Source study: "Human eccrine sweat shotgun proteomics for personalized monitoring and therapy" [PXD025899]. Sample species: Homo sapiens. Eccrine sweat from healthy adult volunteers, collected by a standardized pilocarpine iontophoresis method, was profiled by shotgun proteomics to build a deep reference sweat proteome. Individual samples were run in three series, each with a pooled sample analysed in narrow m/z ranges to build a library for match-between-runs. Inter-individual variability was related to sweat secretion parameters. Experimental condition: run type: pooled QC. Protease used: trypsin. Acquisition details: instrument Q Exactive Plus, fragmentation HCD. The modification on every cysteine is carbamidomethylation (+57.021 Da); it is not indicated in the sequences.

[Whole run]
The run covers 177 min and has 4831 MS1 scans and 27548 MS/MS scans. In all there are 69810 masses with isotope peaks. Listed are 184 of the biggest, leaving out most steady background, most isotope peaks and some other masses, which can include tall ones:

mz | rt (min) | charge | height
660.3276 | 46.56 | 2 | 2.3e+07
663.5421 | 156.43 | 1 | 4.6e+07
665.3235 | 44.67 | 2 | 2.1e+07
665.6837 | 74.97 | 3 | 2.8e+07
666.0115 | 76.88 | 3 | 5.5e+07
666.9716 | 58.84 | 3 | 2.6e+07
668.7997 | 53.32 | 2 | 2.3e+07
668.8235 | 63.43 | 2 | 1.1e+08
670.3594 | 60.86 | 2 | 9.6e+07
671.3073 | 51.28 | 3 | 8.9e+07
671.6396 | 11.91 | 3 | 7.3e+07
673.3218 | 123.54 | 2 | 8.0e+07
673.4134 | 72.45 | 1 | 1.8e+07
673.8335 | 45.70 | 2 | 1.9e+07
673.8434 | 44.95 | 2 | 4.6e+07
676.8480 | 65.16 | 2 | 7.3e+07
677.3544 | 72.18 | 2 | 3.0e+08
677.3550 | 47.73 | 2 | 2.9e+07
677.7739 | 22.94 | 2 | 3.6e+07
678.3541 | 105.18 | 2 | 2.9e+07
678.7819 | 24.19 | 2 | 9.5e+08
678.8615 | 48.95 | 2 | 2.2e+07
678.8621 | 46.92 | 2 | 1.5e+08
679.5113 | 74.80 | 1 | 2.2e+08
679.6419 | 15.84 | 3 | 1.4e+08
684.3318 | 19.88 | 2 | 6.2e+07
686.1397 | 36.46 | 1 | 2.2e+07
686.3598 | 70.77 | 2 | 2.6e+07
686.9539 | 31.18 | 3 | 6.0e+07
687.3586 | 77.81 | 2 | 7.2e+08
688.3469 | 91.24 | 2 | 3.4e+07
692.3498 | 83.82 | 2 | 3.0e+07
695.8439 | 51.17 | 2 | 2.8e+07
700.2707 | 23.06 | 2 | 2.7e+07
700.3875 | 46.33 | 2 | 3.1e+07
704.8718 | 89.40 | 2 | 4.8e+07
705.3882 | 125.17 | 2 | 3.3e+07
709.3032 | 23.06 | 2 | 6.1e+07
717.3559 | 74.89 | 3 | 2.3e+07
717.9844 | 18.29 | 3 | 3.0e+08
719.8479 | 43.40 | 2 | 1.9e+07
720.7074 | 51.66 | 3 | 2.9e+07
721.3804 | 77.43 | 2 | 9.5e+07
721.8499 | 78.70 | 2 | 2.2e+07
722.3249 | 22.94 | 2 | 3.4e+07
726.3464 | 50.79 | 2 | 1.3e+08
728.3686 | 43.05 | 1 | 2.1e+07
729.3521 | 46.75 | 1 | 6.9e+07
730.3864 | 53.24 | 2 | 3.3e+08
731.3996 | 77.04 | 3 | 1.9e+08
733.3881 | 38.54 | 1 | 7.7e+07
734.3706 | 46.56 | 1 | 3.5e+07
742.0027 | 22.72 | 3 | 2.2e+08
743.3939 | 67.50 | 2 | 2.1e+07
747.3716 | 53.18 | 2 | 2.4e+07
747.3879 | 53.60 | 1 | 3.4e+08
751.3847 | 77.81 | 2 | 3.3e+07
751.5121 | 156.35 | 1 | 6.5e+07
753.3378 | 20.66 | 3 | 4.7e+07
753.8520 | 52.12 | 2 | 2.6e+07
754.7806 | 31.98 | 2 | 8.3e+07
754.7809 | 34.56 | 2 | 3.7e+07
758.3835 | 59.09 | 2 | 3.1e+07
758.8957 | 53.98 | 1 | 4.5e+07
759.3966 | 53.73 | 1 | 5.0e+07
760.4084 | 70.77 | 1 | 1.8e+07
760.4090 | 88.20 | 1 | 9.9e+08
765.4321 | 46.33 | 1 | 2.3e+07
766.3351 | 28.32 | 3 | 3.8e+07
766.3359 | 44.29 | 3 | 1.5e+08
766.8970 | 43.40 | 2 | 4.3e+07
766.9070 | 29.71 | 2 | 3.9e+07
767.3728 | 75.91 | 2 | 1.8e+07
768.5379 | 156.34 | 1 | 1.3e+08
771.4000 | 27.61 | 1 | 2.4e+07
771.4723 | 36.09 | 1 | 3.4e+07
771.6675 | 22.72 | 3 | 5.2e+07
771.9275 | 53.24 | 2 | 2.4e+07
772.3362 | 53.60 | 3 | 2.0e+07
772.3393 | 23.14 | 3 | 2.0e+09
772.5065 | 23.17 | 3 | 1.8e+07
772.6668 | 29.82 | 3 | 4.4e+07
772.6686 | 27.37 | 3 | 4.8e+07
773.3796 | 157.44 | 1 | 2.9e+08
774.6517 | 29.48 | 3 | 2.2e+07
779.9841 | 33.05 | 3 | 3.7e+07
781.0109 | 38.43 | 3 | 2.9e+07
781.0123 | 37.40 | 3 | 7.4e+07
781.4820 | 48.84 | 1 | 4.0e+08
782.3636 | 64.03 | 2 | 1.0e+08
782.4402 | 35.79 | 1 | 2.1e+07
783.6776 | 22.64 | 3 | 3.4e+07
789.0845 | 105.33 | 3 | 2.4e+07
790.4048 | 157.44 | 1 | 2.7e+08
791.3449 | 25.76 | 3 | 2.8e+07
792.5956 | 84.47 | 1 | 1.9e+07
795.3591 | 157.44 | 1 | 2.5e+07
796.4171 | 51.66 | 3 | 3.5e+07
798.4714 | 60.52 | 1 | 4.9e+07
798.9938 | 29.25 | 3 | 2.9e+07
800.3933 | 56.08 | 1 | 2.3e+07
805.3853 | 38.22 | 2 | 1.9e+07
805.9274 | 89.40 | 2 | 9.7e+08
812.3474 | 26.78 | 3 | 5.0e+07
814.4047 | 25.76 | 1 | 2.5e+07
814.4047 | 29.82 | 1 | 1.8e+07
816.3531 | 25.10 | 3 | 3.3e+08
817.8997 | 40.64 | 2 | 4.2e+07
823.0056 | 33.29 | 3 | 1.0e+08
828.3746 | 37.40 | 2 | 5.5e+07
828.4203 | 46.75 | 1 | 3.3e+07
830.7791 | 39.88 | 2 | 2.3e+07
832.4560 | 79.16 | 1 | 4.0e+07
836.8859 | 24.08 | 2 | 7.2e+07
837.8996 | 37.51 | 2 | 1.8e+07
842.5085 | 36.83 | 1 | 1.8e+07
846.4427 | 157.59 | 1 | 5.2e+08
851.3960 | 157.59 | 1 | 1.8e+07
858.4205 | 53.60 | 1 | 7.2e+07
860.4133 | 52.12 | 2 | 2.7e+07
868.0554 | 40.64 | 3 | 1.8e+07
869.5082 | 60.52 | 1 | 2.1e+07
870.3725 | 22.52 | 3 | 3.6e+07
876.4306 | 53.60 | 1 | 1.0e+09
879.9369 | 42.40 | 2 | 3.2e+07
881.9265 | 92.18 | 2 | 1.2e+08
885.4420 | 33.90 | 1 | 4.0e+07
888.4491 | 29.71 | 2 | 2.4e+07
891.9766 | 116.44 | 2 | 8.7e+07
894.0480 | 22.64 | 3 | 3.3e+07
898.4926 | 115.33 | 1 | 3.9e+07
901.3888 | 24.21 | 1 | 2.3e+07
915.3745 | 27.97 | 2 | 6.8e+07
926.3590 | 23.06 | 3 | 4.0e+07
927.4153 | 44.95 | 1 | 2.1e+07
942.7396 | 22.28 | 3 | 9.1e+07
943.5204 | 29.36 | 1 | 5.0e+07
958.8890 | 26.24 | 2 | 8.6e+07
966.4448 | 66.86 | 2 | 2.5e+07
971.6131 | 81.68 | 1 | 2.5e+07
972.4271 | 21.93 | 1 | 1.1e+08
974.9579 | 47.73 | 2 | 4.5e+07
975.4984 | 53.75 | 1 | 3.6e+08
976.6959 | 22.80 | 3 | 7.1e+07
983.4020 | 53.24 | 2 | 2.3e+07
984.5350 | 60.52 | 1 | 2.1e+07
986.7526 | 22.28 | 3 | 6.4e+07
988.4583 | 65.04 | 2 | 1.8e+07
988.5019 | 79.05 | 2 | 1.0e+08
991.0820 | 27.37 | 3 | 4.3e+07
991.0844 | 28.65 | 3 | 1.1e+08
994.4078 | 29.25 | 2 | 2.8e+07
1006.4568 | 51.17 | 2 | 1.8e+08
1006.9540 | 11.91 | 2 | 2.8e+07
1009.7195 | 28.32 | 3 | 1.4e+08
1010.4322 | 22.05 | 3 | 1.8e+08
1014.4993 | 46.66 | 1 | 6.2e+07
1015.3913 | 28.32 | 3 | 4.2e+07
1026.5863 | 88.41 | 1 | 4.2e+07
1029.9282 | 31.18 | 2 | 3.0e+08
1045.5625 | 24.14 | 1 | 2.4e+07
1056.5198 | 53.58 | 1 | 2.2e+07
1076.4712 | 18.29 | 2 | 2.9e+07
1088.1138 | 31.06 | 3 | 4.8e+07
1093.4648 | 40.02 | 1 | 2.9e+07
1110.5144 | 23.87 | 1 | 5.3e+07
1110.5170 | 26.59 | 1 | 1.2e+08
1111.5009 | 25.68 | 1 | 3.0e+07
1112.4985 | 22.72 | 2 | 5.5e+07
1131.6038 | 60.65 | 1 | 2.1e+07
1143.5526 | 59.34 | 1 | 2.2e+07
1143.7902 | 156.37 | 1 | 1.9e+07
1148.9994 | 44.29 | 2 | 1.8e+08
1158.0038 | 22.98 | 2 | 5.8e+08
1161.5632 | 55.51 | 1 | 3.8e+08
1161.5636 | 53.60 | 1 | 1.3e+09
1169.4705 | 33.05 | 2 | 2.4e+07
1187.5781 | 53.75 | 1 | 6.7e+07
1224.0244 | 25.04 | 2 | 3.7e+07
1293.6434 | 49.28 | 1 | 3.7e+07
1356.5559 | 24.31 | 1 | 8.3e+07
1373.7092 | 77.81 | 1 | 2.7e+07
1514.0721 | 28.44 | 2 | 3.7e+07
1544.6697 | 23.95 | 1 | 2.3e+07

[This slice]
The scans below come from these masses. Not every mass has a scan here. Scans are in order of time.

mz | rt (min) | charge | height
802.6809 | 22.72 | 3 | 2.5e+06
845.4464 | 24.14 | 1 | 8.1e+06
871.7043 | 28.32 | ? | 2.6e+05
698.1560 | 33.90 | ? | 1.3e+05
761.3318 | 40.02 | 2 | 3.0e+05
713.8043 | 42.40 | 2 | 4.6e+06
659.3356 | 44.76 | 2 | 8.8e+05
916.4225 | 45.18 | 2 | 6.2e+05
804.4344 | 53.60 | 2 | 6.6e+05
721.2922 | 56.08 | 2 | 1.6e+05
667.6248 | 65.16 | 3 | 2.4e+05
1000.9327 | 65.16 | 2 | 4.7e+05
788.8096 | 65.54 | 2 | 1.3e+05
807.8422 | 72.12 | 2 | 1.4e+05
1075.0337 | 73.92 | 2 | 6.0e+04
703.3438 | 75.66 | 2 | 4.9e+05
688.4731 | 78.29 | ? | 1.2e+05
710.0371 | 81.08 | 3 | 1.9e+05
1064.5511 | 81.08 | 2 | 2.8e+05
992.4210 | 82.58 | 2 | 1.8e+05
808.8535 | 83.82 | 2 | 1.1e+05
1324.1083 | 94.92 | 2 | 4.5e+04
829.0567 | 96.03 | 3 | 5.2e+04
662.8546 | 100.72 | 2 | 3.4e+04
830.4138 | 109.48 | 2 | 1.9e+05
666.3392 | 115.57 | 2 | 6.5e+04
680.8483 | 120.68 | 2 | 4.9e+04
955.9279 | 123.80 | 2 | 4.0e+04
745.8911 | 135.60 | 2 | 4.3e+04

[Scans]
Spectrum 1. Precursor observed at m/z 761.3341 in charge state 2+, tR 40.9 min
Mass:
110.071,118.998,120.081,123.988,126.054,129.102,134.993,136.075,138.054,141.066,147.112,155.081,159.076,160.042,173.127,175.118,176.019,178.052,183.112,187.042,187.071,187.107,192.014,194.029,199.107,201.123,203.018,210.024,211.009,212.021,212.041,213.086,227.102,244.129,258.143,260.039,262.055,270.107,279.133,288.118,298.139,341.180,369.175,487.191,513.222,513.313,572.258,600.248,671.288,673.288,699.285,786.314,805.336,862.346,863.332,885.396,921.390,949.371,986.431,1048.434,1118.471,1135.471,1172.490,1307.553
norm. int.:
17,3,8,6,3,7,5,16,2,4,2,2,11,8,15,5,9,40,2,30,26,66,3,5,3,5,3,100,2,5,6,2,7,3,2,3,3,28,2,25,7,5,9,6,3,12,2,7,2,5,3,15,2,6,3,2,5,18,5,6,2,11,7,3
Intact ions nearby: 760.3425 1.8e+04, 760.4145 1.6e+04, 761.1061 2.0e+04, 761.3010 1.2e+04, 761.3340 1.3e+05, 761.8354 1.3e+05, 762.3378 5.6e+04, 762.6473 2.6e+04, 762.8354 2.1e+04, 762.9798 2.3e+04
Putative peptide: GETVSGGNFHGEYPA [very strong]
Ion assignments: 187.107 [y2], 270.107 [b3-H2O], 187.071 [b2], 288.118 [b3], 110.071 [H immonium], 136.075 [Y immonium], 1135.471 [y11], 159.076 [a2], 369.175 [b4-H2O], 120.081 [F immonium], 1172.490 [b12], 1048.434 [y10], 487.191 [HGEY internal], 986.431 [b10], 673.288 [y6], 244.129 [VSG internal], 513.222 [b6-H2O]

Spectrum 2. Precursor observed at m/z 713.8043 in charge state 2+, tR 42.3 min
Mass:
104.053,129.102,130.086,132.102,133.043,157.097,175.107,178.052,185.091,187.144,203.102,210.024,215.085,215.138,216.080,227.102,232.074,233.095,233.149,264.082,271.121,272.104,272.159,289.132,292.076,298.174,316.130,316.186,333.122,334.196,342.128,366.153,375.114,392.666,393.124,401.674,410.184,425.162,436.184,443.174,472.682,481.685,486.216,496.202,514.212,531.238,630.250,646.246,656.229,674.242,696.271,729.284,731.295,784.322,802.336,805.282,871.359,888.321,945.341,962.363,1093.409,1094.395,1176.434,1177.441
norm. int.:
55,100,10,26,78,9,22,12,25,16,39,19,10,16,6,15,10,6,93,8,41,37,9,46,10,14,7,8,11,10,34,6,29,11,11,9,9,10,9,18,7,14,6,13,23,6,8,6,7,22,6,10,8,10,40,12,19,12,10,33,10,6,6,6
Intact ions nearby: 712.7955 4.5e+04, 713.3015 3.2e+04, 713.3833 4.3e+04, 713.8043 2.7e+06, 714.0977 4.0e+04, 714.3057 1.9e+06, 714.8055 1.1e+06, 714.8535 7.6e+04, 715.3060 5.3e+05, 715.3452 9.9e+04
Putative peptide: CKPEDTACMTTL [very strong]
Ion assignments: 233.149 [y2], 133.043 [a1], 104.053 [M immonium], 289.132 [b2], 271.121 [b2-H2O], 802.336 [b7], 203.102 [TT internal], 272.104 [b2-NH3], 342.128 [PED internal], 962.363 [b8], 375.114 [CMT-H2O internal], 132.102 [y1], 185.091 [TT-H2O internal], 514.212 [PEDTA internal], 674.242 [PEDTAC internal], 175.107 [TT-CO internal], 443.174 [PEDT internal], 215.138 [y2-H2O], 227.102 [PE internal], 481.685 [b8++], 392.666 [b7-H2O++], 333.122 [TAC internal], 393.124 [CMT internal], 292.076 [CM internal], 232.074 [AC internal], 215.085 [MT-H2O internal], 334.196 [y3], 784.322 [b7-H2O], 945.341 [b8-NH3], 1093.409 [b9], 401.674 [b7++], 630.250 [b5], 731.295 [b6], 264.082 [CM-CO internal], 316.186 [y3-H2O], 472.682 [b8-H2O++], 1177.441 [b10-NH3], 366.153 [b6++], 1176.434 [b10-H2O], 233.095 [MT internal]

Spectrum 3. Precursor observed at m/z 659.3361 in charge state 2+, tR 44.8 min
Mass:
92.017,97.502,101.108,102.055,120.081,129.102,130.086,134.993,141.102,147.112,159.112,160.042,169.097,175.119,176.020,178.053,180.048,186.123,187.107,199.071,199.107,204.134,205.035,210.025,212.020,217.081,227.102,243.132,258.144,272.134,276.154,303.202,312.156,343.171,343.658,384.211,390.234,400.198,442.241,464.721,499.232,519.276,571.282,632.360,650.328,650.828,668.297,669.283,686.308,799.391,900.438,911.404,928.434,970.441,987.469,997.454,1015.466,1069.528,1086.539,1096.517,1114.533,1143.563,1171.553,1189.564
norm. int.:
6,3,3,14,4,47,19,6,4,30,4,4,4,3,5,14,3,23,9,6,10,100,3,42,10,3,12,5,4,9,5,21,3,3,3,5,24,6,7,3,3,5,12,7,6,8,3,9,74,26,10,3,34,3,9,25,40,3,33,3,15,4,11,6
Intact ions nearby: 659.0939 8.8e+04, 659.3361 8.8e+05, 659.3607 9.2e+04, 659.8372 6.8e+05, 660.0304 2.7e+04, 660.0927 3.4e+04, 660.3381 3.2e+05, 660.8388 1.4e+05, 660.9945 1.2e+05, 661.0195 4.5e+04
Putative peptide: DAVREDIDSIGK [moderate]; alternatively DAVREIDDSIGK [very weak]
The order of two neighbouring residues is in doubt.
Ion assignments, taking the likeliest candidate: 204.134 [y2], 686.308 [b6], 129.102 [y1-H2O], 1086.539 [a10], 147.112 [y1], 799.391 [b7], 186.123 [y2-H2O], 130.086 [y1-NH3], 1114.533 [b10], 102.055 [E immonium], 571.282 [b5], 1171.553 [b11], 187.107 [y2-NH3], 669.283 [b6-NH3], 650.828 [precursor-H2O++ isotope], 632.360 [y6], 442.241 [b4], 400.198 [b7++], 650.328 [precursor-H2O++], 519.276 [y5], 258.144 [a3], 1143.563 [a11], 1096.517 [b10-H2O], 343.658 [b6++], 668.297 [b6-H2O], 101.108 [K immonium]

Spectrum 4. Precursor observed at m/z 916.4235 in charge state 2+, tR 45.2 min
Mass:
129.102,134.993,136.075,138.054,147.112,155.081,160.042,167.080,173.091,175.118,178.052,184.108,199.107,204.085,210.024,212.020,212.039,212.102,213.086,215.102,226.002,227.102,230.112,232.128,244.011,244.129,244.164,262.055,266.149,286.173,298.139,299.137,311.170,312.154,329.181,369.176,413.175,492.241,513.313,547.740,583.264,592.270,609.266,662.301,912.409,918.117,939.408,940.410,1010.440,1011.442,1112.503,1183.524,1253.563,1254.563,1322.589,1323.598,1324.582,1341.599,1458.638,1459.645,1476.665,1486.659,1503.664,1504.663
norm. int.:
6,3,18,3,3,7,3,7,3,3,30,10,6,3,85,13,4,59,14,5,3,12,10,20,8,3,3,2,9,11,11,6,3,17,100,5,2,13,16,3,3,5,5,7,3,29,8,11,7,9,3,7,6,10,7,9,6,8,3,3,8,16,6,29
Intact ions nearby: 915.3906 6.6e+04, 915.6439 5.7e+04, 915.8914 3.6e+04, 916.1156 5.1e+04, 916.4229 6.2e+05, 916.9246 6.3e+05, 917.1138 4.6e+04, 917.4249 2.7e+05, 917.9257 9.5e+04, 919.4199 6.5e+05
Putative peptide: DKNNHCGIATAASYPNV [very strong]
Ion assignments: 329.181 [y3], 212.102 [AAS-H2O internal], 232.128 [y2], 136.075 [Y immonium], 312.154 [y3-NH3], 492.241 [y4], 227.102 [b2-NH3], 286.173 [IAT internal], 230.112 [AAS internal], 1011.442 [b9 isotope], 1323.598 [b13-H2O isotope], 939.408 [b8], 1010.440 [b9], 1322.589 [b13-H2O], 1253.563 [b12], 1503.664 [b14], 609.266 [b5], 215.102 [y2-NH3], 547.740 [b10-NH3++], 311.170 [y3-H2O], 244.129 [b2]

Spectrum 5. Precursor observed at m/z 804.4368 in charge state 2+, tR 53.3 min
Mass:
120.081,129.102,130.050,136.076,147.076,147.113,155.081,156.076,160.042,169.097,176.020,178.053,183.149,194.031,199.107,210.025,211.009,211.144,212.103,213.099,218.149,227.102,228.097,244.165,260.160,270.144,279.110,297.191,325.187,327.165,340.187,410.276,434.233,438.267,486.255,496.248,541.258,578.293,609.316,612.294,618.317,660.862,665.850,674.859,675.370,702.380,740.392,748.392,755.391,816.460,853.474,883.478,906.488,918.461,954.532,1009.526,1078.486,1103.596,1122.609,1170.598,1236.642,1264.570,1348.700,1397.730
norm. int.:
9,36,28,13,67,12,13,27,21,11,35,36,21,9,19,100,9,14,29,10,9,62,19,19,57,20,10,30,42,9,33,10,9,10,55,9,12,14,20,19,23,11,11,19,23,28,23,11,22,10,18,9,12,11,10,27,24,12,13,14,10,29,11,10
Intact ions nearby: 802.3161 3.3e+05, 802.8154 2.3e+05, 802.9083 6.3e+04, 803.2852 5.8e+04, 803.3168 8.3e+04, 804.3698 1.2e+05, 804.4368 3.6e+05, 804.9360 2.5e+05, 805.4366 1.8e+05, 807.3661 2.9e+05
Putative peptide: IPGGLSEAKPATPEIQ [very strong]
Ion assignments: 147.076 [y1], 260.160 [y2], 486.255 [y4], 325.187 [b4], 340.187 [PEI internal], 297.191 [a4], 212.103 [PGG internal], 130.050 [y1-NH3], 755.391 [y7], 183.149 [a2], 270.144 [PAT internal], 674.859 [b14++], 853.474 [b9], 1170.598 [y11], 211.144 [b2], 1122.609 [b12], 541.258 [PGGLSE internal], 1348.700 [b14], 665.850 [b14-H2O++], 1397.730 [y14], 410.276 [a5], 438.267 [b5], 954.532 [y9], 883.478 [y8]

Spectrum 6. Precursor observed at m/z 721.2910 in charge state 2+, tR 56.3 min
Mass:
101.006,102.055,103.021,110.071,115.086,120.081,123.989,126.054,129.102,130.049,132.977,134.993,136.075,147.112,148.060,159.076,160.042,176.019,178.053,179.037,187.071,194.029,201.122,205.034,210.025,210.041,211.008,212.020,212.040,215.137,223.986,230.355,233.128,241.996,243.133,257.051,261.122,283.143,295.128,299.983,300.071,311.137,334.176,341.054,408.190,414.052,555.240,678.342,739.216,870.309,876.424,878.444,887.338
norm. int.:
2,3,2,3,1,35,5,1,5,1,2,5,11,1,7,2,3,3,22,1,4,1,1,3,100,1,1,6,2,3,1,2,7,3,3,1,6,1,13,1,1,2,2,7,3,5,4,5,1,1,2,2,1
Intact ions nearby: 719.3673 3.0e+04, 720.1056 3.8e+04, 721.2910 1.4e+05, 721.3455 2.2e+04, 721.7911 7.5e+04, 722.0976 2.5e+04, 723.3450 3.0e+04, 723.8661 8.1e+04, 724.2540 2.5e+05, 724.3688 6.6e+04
Putative peptide: IEDDNDNAPYFE [moderate]
Ion assignments: 120.081 [F immonium], 295.128 [y2], 136.075 [Y immonium], 148.060 [y1], 555.240 [y4], 102.055 [E immonium], 243.133 [b2], 215.137 [a2], 408.190 [PYF internal], 130.049 [y1-H2O], 870.309 [b8-NH3], 887.338 [b8]

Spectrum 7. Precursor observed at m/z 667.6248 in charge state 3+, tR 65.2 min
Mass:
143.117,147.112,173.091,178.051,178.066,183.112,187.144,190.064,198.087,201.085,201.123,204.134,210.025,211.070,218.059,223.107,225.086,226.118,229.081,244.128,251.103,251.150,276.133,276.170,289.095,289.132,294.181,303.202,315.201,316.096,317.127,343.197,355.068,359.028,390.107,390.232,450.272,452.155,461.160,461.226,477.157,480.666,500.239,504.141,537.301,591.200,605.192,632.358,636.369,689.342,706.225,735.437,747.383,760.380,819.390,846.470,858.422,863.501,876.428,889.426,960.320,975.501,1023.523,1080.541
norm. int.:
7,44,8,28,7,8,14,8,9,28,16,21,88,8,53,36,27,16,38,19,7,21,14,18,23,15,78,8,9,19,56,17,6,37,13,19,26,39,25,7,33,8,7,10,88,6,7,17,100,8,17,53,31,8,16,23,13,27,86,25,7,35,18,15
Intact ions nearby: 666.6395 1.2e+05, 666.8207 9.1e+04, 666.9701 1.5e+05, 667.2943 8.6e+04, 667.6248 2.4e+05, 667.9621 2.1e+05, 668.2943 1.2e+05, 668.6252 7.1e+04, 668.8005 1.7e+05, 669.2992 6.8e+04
Putative peptide: CGVCGGDNTGCQVVSGVFK [very strong]
Ion assignments: 636.369 [y6], 537.301 [y5], 294.181 [y2], 317.127 [b3], 218.059 [b2], 735.437 [y7], 147.112 [y1], 477.157 [b4], 863.501 [y8], 450.272 [y4], 846.470 [y8-NH3], 289.095 [CQ internal], 244.128 [VSG internal], 276.170 [y2-H2O], 1023.523 [y9], 343.197 [VVSG internal], 706.225 [b7], 226.118 [VSG-H2O internal], 1080.541 [y10], 289.132 [a3], 390.107 [CGGD internal], 190.064 [a2], 960.320 [b10-H2O], 591.200 [b6]

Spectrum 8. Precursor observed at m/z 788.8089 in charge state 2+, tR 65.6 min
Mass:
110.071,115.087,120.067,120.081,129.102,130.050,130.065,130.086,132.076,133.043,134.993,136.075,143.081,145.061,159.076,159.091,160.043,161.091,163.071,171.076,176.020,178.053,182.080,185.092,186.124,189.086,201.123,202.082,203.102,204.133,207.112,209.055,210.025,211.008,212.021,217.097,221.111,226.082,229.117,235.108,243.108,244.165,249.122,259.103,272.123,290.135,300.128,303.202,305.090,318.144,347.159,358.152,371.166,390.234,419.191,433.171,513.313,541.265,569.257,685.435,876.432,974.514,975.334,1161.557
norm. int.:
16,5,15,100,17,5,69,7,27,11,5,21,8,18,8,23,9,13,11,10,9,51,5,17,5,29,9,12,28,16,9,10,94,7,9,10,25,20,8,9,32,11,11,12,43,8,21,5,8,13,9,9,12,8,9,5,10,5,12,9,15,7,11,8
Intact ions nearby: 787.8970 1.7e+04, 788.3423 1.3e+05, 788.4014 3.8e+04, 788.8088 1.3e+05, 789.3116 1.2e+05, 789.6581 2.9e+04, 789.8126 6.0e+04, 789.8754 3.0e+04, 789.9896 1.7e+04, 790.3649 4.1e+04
Putative peptide: NQGACGSCWTFSTT [moderate]
Ion assignments: 120.081 [F immonium], 243.108 [b2], 203.102 [y2-H2O], 221.111 [y2], 159.091 [W immonium], 300.128 [b3], 226.082 [b2-NH3], 120.067 [y1], 371.166 [b4], 133.043 [C(cam) immonium], 290.135 [y3-H2O], 305.090 [CGS internal]

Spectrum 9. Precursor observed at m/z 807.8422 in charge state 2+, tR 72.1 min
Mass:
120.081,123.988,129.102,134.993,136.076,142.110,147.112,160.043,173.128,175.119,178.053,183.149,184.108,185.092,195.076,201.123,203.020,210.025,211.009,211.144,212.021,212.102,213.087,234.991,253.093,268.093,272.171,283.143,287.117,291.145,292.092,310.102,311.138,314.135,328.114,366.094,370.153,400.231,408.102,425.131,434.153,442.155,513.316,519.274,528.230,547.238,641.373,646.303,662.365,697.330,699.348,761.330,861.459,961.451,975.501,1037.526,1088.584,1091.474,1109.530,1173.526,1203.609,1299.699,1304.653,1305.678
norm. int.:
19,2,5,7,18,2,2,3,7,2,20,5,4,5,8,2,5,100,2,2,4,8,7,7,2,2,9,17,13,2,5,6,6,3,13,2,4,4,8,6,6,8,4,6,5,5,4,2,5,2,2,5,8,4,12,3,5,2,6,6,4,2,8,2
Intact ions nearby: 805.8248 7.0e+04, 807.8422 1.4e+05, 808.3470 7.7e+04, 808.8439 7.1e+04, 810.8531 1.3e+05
Putative peptide: NPDDPDTVDVIM(+15.99)HM [very strong]
Ion assignments: 287.117 [y2], 195.076 [b2-NH3], 212.102 [b2], 442.155 [b4], 434.153 [y3], 425.131 [b4-NH3], 1109.530 [y10-CH4SO], 310.102 [b3-NH3], 1173.526 [y10], 761.330 [y6], 547.238 [y4], 370.153 [y3-CH4SO], 184.108 [a2], 961.451 [y8], 646.303 [y5], 697.330 [y6-CH4SO]

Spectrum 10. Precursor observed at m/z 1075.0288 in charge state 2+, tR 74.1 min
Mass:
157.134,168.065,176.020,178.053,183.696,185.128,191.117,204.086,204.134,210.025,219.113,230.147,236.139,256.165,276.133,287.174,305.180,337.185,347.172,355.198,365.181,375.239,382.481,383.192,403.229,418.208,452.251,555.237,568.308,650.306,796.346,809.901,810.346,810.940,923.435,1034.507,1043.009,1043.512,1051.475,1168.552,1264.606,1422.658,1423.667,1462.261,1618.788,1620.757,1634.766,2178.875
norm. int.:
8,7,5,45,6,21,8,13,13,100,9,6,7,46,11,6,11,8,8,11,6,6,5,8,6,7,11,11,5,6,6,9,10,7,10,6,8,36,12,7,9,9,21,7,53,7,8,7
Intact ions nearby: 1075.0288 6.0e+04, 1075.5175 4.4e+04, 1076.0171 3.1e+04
Putative peptide: AIAFQPVGTGGVQLCGGGSTGSK [strong]
Ion assignments: 1618.788 [y18], 256.165 [b3], 185.128 [b2], 1051.475 [y11], 355.198 [PVGT internal], 923.435 [y10], 810.346 [y9], 1264.606 [y14], 809.901 [y18++], 1422.658 [y16], 347.172 [AFQ internal], 157.134 [a2], 375.239 [a4], 650.306 [y8], 403.229 [b4]

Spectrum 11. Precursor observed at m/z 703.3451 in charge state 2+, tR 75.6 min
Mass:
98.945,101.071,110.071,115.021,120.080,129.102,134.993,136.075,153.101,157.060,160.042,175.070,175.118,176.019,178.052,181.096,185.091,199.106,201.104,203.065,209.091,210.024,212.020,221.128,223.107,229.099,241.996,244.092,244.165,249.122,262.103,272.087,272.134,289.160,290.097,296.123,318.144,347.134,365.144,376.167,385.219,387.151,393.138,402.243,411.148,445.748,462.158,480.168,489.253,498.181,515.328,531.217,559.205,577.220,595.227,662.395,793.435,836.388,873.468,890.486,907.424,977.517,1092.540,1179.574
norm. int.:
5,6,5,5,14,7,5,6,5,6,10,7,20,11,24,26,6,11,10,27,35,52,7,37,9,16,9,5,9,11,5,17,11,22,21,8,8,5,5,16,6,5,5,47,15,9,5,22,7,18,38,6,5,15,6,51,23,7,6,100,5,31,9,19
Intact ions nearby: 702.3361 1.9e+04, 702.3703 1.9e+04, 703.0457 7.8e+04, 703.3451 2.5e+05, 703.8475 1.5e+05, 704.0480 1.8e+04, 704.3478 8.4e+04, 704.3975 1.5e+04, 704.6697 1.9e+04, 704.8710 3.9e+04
Putative peptide: EPSDSPMFIINR [very strong]
Ion assignments: 890.486 [y7], 662.395 [y5], 402.243 [y3], 515.328 [y4], 209.091 [b2-H2O], 977.517 [y8], 203.065 [SD internal], 793.435 [y6], 289.160 [y2], 290.097 [SDS internal], 175.118 [y1], 1179.574 [y10], 498.181 [b5-H2O], 272.087 [SDS-H2O internal], 376.167 [PMF internal], 229.099 [PM internal], 411.148 [b4-H2O], 120.080 [F immonium], 272.134 [y2-NH3], 199.106 [a2], 201.104 [PM-CO internal], 1092.540 [y9], 445.748 [y7++], 296.123 [b3-H2O], 489.253 [PMFI internal], 175.070 [SD-CO internal], 185.091 [PS internal], 595.227 [b6-H2O], 385.219 [y3-NH3], 387.151 [PSDS internal]

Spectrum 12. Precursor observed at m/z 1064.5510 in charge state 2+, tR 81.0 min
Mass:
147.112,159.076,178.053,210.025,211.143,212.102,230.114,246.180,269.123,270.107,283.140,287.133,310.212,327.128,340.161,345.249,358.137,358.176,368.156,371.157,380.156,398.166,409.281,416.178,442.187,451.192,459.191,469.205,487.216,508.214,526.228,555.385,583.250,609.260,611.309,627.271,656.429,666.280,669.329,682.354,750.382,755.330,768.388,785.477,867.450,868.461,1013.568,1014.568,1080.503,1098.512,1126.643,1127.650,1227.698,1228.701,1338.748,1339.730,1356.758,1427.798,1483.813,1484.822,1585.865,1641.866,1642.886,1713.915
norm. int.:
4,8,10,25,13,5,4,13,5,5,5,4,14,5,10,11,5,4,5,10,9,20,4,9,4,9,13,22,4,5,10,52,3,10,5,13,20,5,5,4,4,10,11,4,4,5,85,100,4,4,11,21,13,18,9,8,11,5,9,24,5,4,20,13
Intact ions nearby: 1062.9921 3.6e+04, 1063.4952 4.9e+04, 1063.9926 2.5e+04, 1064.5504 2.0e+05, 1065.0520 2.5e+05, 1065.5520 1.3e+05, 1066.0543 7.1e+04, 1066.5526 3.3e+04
Putative peptide: GTEGAAGTGAQTLPMETPLVVK [very strong]
Ion assignments: 1014.568 [y9 isotope], 1013.568 [y9], 555.385 [y5], 469.205 [b6-H2O], 656.429 [y6], 398.166 [b5-H2O], 1228.701 [y11 isotope], 310.212 [PLV internal], 627.271 [b8-H2O], 459.191 [PMET internal], 246.180 [y2], 211.143 [LP internal], 1227.698 [y11], 345.249 [y3], 1126.643 [y10], 755.330 [b10-H2O], 526.228 [b7-H2O], 1483.813 [y14], 416.178 [b5], 159.076 [b2], 669.329 [PMETPL internal], 270.107 [b3-H2O], 212.102 [QT-H2O internal], 327.128 [b4-H2O], 230.114 [QT internal], 147.112 [y1], 785.477 [y7], 409.281 [PLVV internal], 1098.512 [b13-NH3], 287.133 [AGTG internal], 487.216 [b6]

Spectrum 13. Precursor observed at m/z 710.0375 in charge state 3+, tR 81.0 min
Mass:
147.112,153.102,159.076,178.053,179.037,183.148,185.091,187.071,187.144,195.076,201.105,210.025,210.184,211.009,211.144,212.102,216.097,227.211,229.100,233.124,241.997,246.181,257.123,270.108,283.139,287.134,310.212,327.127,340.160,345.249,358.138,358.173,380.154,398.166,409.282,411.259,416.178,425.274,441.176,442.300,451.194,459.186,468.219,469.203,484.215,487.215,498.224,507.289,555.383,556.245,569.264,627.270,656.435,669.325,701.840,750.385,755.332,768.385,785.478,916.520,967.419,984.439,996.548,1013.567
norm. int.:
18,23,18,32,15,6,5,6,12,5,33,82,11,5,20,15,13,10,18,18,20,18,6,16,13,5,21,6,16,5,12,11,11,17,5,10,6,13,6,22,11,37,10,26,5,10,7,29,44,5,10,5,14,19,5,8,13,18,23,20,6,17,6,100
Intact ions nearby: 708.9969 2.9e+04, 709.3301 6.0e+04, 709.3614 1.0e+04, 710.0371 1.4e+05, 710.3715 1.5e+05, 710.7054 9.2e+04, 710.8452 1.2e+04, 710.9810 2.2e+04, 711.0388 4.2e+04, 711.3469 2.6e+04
Same neutral mass as scan 12, in a different charge state and at about the same time. The peaks in common include that scan's b6, y1, y2, y3, y5, y6, y7 and y9.
Putative peptide: GTEGAAGTGAQTLPMETPLVVK [very strong]
Ion assignments: 1013.567 [y9], 555.383 [y5], 507.289 [y9++], 469.203 [b6-H2O], 785.478 [y7], 310.212 [PLV internal], 916.520 [y8], 669.325 [PMETPL internal], 147.112 [y1], 246.181 [y2], 159.076 [b2], 398.166 [b5-H2O], 984.439 [b12-H2O], 270.108 [b3-H2O], 656.435 [y6], 216.097 [GTG internal], 755.332 [b10-H2O], 358.173 [TGAQ internal], 411.259 [TPLV internal], 487.215 [b6], 416.178 [b5], 996.548 [y9-NH3], 327.127 [b4-H2O], 257.123 [GAQ internal], 287.134 [AGTG internal], 627.270 [b8-H2O], 409.282 [PLVV internal], 345.249 [y3], 556.245 [PMETP internal]

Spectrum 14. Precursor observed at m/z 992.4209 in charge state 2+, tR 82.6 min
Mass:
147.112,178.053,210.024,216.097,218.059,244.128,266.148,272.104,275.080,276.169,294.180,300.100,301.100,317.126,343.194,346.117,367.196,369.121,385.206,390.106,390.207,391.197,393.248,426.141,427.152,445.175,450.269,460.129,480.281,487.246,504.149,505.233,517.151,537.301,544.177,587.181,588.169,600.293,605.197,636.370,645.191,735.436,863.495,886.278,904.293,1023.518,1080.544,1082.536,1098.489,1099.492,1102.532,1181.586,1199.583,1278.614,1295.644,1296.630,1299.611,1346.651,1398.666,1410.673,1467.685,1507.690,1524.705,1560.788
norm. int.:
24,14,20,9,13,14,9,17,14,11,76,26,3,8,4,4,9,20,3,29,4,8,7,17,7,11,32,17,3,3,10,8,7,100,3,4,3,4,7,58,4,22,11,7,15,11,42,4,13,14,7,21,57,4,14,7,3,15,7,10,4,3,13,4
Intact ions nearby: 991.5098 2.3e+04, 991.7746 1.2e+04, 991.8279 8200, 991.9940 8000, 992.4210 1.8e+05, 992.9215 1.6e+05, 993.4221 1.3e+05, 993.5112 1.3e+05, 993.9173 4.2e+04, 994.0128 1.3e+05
Putative peptide: no reliable match

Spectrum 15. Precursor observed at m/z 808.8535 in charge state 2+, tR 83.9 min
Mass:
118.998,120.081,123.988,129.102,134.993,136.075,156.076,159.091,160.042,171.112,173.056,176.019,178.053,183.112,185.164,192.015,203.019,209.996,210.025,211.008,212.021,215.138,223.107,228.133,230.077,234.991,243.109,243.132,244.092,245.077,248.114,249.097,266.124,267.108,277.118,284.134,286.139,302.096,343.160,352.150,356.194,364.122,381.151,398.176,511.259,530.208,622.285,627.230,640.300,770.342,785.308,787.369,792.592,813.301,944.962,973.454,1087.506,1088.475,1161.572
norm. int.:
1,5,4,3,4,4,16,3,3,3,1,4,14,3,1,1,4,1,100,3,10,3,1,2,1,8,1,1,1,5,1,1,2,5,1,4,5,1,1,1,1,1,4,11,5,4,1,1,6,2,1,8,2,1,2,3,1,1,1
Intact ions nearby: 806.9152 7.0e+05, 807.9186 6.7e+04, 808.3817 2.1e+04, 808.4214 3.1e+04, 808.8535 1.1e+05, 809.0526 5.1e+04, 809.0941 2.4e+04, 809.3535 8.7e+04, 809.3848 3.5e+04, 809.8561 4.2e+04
Putative peptide: LGDEDNWFEINQH [very strong]
Ion assignments: 156.076 [y1], 398.176 [y3], 787.369 [y6], 640.300 [y5], 511.259 [y4], 120.081 [F immonium], 267.108 [y2-NH3], 286.139 [b3], 530.208 [b5], 284.134 [y2], 381.151 [y3-NH3], 973.454 [y7], 159.091 [W immonium], 171.112 [b2], 266.124 [y2-H2O], 770.342 [y6-NH3], 1087.506 [y8], 622.285 [y5-H2O], 813.301 [b7-NH3], 356.194 [INQ internal], 302.096 [GDE internal], 627.230 [b6-NH3]

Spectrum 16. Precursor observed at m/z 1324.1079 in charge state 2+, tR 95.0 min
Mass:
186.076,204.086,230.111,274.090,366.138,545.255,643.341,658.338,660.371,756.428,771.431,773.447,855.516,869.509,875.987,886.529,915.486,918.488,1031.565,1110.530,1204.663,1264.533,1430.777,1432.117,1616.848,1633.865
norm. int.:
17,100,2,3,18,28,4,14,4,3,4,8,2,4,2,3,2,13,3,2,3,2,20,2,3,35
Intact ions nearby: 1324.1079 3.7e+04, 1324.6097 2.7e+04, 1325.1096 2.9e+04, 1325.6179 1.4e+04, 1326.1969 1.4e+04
Putative peptide: N(+1216.42)ITAIFILPDEGK [strong]
Ion assignments: 204.086 [HexNAc oxonium], 1633.865 [Y1], 545.255 [y5], 1430.777 [Y0], 366.138 [HexHexNAc oxonium], 186.076 [HexNAc-H2O oxonium], 658.338 [y6], 918.488 [y8], 773.447 [b7], 643.341 [b6-NH3], 771.431 [y7], 869.509 [b8-NH3], 660.371 [b6], 1031.565 [y9], 756.428 [b7-NH3], 886.529 [b8]

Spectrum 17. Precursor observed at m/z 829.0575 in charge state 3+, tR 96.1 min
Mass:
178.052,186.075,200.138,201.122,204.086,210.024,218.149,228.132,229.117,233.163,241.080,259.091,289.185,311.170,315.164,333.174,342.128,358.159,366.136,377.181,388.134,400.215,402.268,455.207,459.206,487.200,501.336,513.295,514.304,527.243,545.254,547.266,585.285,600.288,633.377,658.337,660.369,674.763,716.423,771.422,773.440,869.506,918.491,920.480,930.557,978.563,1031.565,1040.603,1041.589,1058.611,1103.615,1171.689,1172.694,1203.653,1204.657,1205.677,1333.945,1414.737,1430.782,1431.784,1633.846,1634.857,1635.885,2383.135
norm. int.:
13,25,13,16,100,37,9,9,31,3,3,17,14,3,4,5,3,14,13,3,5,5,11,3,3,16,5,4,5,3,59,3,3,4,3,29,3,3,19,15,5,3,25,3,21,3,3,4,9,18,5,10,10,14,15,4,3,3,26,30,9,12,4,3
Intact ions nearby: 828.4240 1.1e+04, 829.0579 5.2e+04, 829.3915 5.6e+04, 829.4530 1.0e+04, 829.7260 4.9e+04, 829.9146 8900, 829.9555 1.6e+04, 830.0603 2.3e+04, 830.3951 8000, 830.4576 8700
Putative peptide: N(+1054.37)ITAIFILPDEGK [strong]
Ion assignments: 204.086 [HexNAc oxonium], 545.254 [y5], 1431.784 [Y0 isotope], 658.337 [y6], 1430.782 [Y0], 186.075 [HexNAc-H2O oxonium], 918.491 [y8], 771.422 [y7], 1204.657 [y11 isotope], 1203.653 [y11], 200.138 [a2], 366.136 [HexHexNAc oxonium], 1634.857 [Y1 isotope], 228.132 [b2], 1633.846 [Y1], 333.174 [y3], 400.215 [b4], 773.440 [b7], 315.164 [y3-H2O], 513.295 [b5], 869.506 [b8-NH3], 342.128 [PDE internal], 1031.565 [y9], 527.243 [y5-H2O], 311.170 [b3-H2O], 660.369 [b6], 455.207 [LPDE internal]

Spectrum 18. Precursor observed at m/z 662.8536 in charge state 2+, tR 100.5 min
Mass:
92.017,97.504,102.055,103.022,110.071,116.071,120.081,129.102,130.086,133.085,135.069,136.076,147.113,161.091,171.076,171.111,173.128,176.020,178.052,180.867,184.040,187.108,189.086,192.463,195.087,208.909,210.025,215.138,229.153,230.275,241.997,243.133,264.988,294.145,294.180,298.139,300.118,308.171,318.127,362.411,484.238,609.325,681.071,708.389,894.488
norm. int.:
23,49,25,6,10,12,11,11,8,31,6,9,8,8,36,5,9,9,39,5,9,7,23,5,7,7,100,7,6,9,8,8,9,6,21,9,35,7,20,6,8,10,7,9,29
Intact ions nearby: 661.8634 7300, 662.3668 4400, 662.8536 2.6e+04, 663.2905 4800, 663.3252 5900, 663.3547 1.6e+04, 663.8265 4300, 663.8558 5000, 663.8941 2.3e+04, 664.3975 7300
Putative peptide: STELSVVESVFK [very strong]
Ion assignments: 171.076 [b2-H2O], 300.118 [b3-H2O], 894.488 [y8], 102.055 [E immonium], 189.086 [b2], 294.180 [y2], 318.127 [b3], 120.081 [F immonium], 129.102 [y1-H2O], 609.325 [y5], 708.389 [y6], 130.086 [y1-NH3], 161.091 [a2], 147.113 [y1]

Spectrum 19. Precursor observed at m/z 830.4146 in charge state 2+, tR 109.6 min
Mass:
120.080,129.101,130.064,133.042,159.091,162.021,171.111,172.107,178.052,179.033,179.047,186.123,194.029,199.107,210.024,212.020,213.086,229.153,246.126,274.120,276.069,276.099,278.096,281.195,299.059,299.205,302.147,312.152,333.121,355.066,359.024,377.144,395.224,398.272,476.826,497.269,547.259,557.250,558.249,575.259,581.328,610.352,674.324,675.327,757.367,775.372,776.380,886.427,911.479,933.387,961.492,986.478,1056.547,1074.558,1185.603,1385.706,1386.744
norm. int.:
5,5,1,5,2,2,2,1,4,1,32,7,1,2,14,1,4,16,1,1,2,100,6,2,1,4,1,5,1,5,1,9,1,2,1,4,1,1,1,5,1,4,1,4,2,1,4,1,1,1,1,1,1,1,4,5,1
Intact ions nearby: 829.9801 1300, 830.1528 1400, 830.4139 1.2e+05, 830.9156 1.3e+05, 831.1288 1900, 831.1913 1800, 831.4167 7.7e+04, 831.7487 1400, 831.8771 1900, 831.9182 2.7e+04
Putative peptide: GKIPDVPGFSWVTPC [moderate]
Ion assignments: 276.099 [y2], 179.047 [y1], 377.144 [y3], 186.123 [b2], 575.259 [PGFSW internal], 312.152 [PDV internal], 120.080 [F immonium], 133.042 [C(cam) immonium], 213.086 [PD internal], 610.352 [b6], 299.205 [b3], 199.107 [TP internal], 281.195 [b3-H2O], 159.091 [W immonium], 171.111 [TP-CO internal], 302.147 [PGF internal], 674.324 [PGFSWV internal]

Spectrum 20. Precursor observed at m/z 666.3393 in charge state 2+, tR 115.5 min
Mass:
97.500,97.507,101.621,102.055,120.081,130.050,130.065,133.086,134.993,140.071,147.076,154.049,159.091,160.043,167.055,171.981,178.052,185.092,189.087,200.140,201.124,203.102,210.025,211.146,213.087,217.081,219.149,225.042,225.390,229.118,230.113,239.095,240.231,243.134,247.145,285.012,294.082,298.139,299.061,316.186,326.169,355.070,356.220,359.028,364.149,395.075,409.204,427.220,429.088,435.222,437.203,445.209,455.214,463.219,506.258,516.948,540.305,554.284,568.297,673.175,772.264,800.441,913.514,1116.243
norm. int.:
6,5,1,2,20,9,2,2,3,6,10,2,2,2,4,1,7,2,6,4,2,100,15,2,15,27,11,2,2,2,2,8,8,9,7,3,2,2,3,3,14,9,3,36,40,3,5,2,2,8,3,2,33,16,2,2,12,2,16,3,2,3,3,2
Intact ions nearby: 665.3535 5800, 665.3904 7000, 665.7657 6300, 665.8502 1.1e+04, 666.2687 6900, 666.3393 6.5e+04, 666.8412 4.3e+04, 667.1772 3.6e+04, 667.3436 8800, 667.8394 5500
Putative peptide: SEFVVPDLELPS [weak]
Ion assignments: 203.102 [y2], 364.149 [b3], 455.214 [PDLE internal], 217.081 [b2], 120.081 [F immonium], 463.219 [b4], 568.297 [PDLEL internal], 213.087 [PD internal], 326.169 [PDL internal], 540.305 [y5-H2O], 219.149 [FV-CO internal], 243.134 [LE internal], 435.222 [a4], 247.145 [FV internal], 189.087 [a2], 316.186 [y3], 356.220 [LEL internal], 445.209 [b4-H2O], 427.220 [y4-H2O], 102.055 [E immonium], 185.092 [y2-H2O], 229.118 [DL internal], 211.146 [LP internal], 201.124 [DL-CO internal]

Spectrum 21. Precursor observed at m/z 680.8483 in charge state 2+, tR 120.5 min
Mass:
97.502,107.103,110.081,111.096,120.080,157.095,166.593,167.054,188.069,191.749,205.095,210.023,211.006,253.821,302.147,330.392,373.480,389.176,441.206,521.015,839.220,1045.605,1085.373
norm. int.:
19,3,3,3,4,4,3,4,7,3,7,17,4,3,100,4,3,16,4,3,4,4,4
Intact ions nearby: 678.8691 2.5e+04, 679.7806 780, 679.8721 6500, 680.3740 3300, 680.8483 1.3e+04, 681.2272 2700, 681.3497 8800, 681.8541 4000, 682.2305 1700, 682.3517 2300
Putative peptide: ASPTQNLFLSPW [weak]
Ion assignments: 302.147 [y2], 389.176 [y3], 205.095 [y1], 120.080 [F immonium]

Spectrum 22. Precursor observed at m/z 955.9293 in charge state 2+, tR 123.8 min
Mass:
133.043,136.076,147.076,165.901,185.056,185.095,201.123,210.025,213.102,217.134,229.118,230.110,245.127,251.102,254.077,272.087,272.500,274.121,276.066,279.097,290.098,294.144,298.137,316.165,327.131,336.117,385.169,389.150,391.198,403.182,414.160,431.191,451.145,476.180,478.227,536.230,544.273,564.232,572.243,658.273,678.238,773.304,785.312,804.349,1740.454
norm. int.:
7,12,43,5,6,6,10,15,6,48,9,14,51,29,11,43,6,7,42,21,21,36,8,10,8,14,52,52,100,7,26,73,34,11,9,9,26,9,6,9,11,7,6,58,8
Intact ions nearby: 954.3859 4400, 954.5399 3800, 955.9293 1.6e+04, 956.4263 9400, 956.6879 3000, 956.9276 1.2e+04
Putative peptide: DYGDLPFADIPNDSPFQ [very strong]
Ion assignments: 391.198 [y3], 431.191 [PFAD internal], 804.349 [y7], 147.076 [y1], 294.144 [y2], 451.145 [b4], 251.102 [a2], 414.160 [PNDS internal], 544.273 [PFADI internal], 279.097 [b2], 336.117 [b3], 136.076 [Y immonium], 316.165 [PFA internal], 478.227 [y4], 536.230 [a5], 564.232 [b5], 327.131 [PND internal]

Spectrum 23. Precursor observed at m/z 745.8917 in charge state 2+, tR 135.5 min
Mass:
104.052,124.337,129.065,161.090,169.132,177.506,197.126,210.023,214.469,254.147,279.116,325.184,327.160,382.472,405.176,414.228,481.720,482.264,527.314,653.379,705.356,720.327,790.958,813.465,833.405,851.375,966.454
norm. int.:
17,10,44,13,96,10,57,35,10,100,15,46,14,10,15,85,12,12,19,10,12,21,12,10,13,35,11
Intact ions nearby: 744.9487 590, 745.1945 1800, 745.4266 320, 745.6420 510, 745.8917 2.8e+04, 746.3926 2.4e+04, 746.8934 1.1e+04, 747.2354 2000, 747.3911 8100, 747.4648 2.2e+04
Putative peptide: LAMQEFMILPVGAA [strong]
Ion assignments: 254.147 [PVG internal], 414.228 [y5], 325.184 [PVGA internal], 851.375 [b7], 720.327 [b6], 527.314 [y6], 104.052 [M immonium], 405.176 [QEF internal], 161.090 [y2]

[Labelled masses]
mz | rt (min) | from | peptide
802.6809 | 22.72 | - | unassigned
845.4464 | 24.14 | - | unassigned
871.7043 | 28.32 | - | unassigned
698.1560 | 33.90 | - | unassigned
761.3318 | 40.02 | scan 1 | GETVSGGNFHGEYPA
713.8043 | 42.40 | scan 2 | CKPEDTACMTTL
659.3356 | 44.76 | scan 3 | DAVREDIDSIGK (uncertain)
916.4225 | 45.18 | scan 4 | DKNNHCGIATAASYPNV
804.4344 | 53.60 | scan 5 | IPGGLSEAKPATPEIQ
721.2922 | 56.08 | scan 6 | IEDDNDNAPYFE (uncertain)
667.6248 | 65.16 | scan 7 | CGVCGGDNTGCQVVSGVFK
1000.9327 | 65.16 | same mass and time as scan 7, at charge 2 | CGVCGGDNTGCQVVSGVFK
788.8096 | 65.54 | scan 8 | NQGACGSCWTFSTT (uncertain)
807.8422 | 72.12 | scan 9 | NPDDPDTVDVIM(+15.99)HM
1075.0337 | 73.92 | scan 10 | AIAFQPVGTGGVQLCGGGSTGSK
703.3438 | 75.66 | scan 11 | EPSDSPMFIINR
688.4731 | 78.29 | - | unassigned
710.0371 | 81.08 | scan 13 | GTEGAAGTGAQTLPMETPLVVK
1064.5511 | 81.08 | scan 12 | GTEGAAGTGAQTLPMETPLVVK
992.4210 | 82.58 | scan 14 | unassigned
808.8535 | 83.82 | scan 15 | LGDEDNWFEINQH
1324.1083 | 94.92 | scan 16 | N(+1216.42)ITAIFILPDEGK
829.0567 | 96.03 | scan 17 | N(+1054.37)ITAIFILPDEGK
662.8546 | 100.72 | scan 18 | STELSVVESVFK
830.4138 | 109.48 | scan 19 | GKIPDVPGFSWVTPC (uncertain)
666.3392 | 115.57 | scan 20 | SEFVVPDLELPS (uncertain)
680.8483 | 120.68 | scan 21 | ASPTQNLFLSPW (uncertain)
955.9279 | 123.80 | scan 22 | DYGDLPFADIPNDSPFQ
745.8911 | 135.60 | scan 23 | LAMQEFMILPVGAA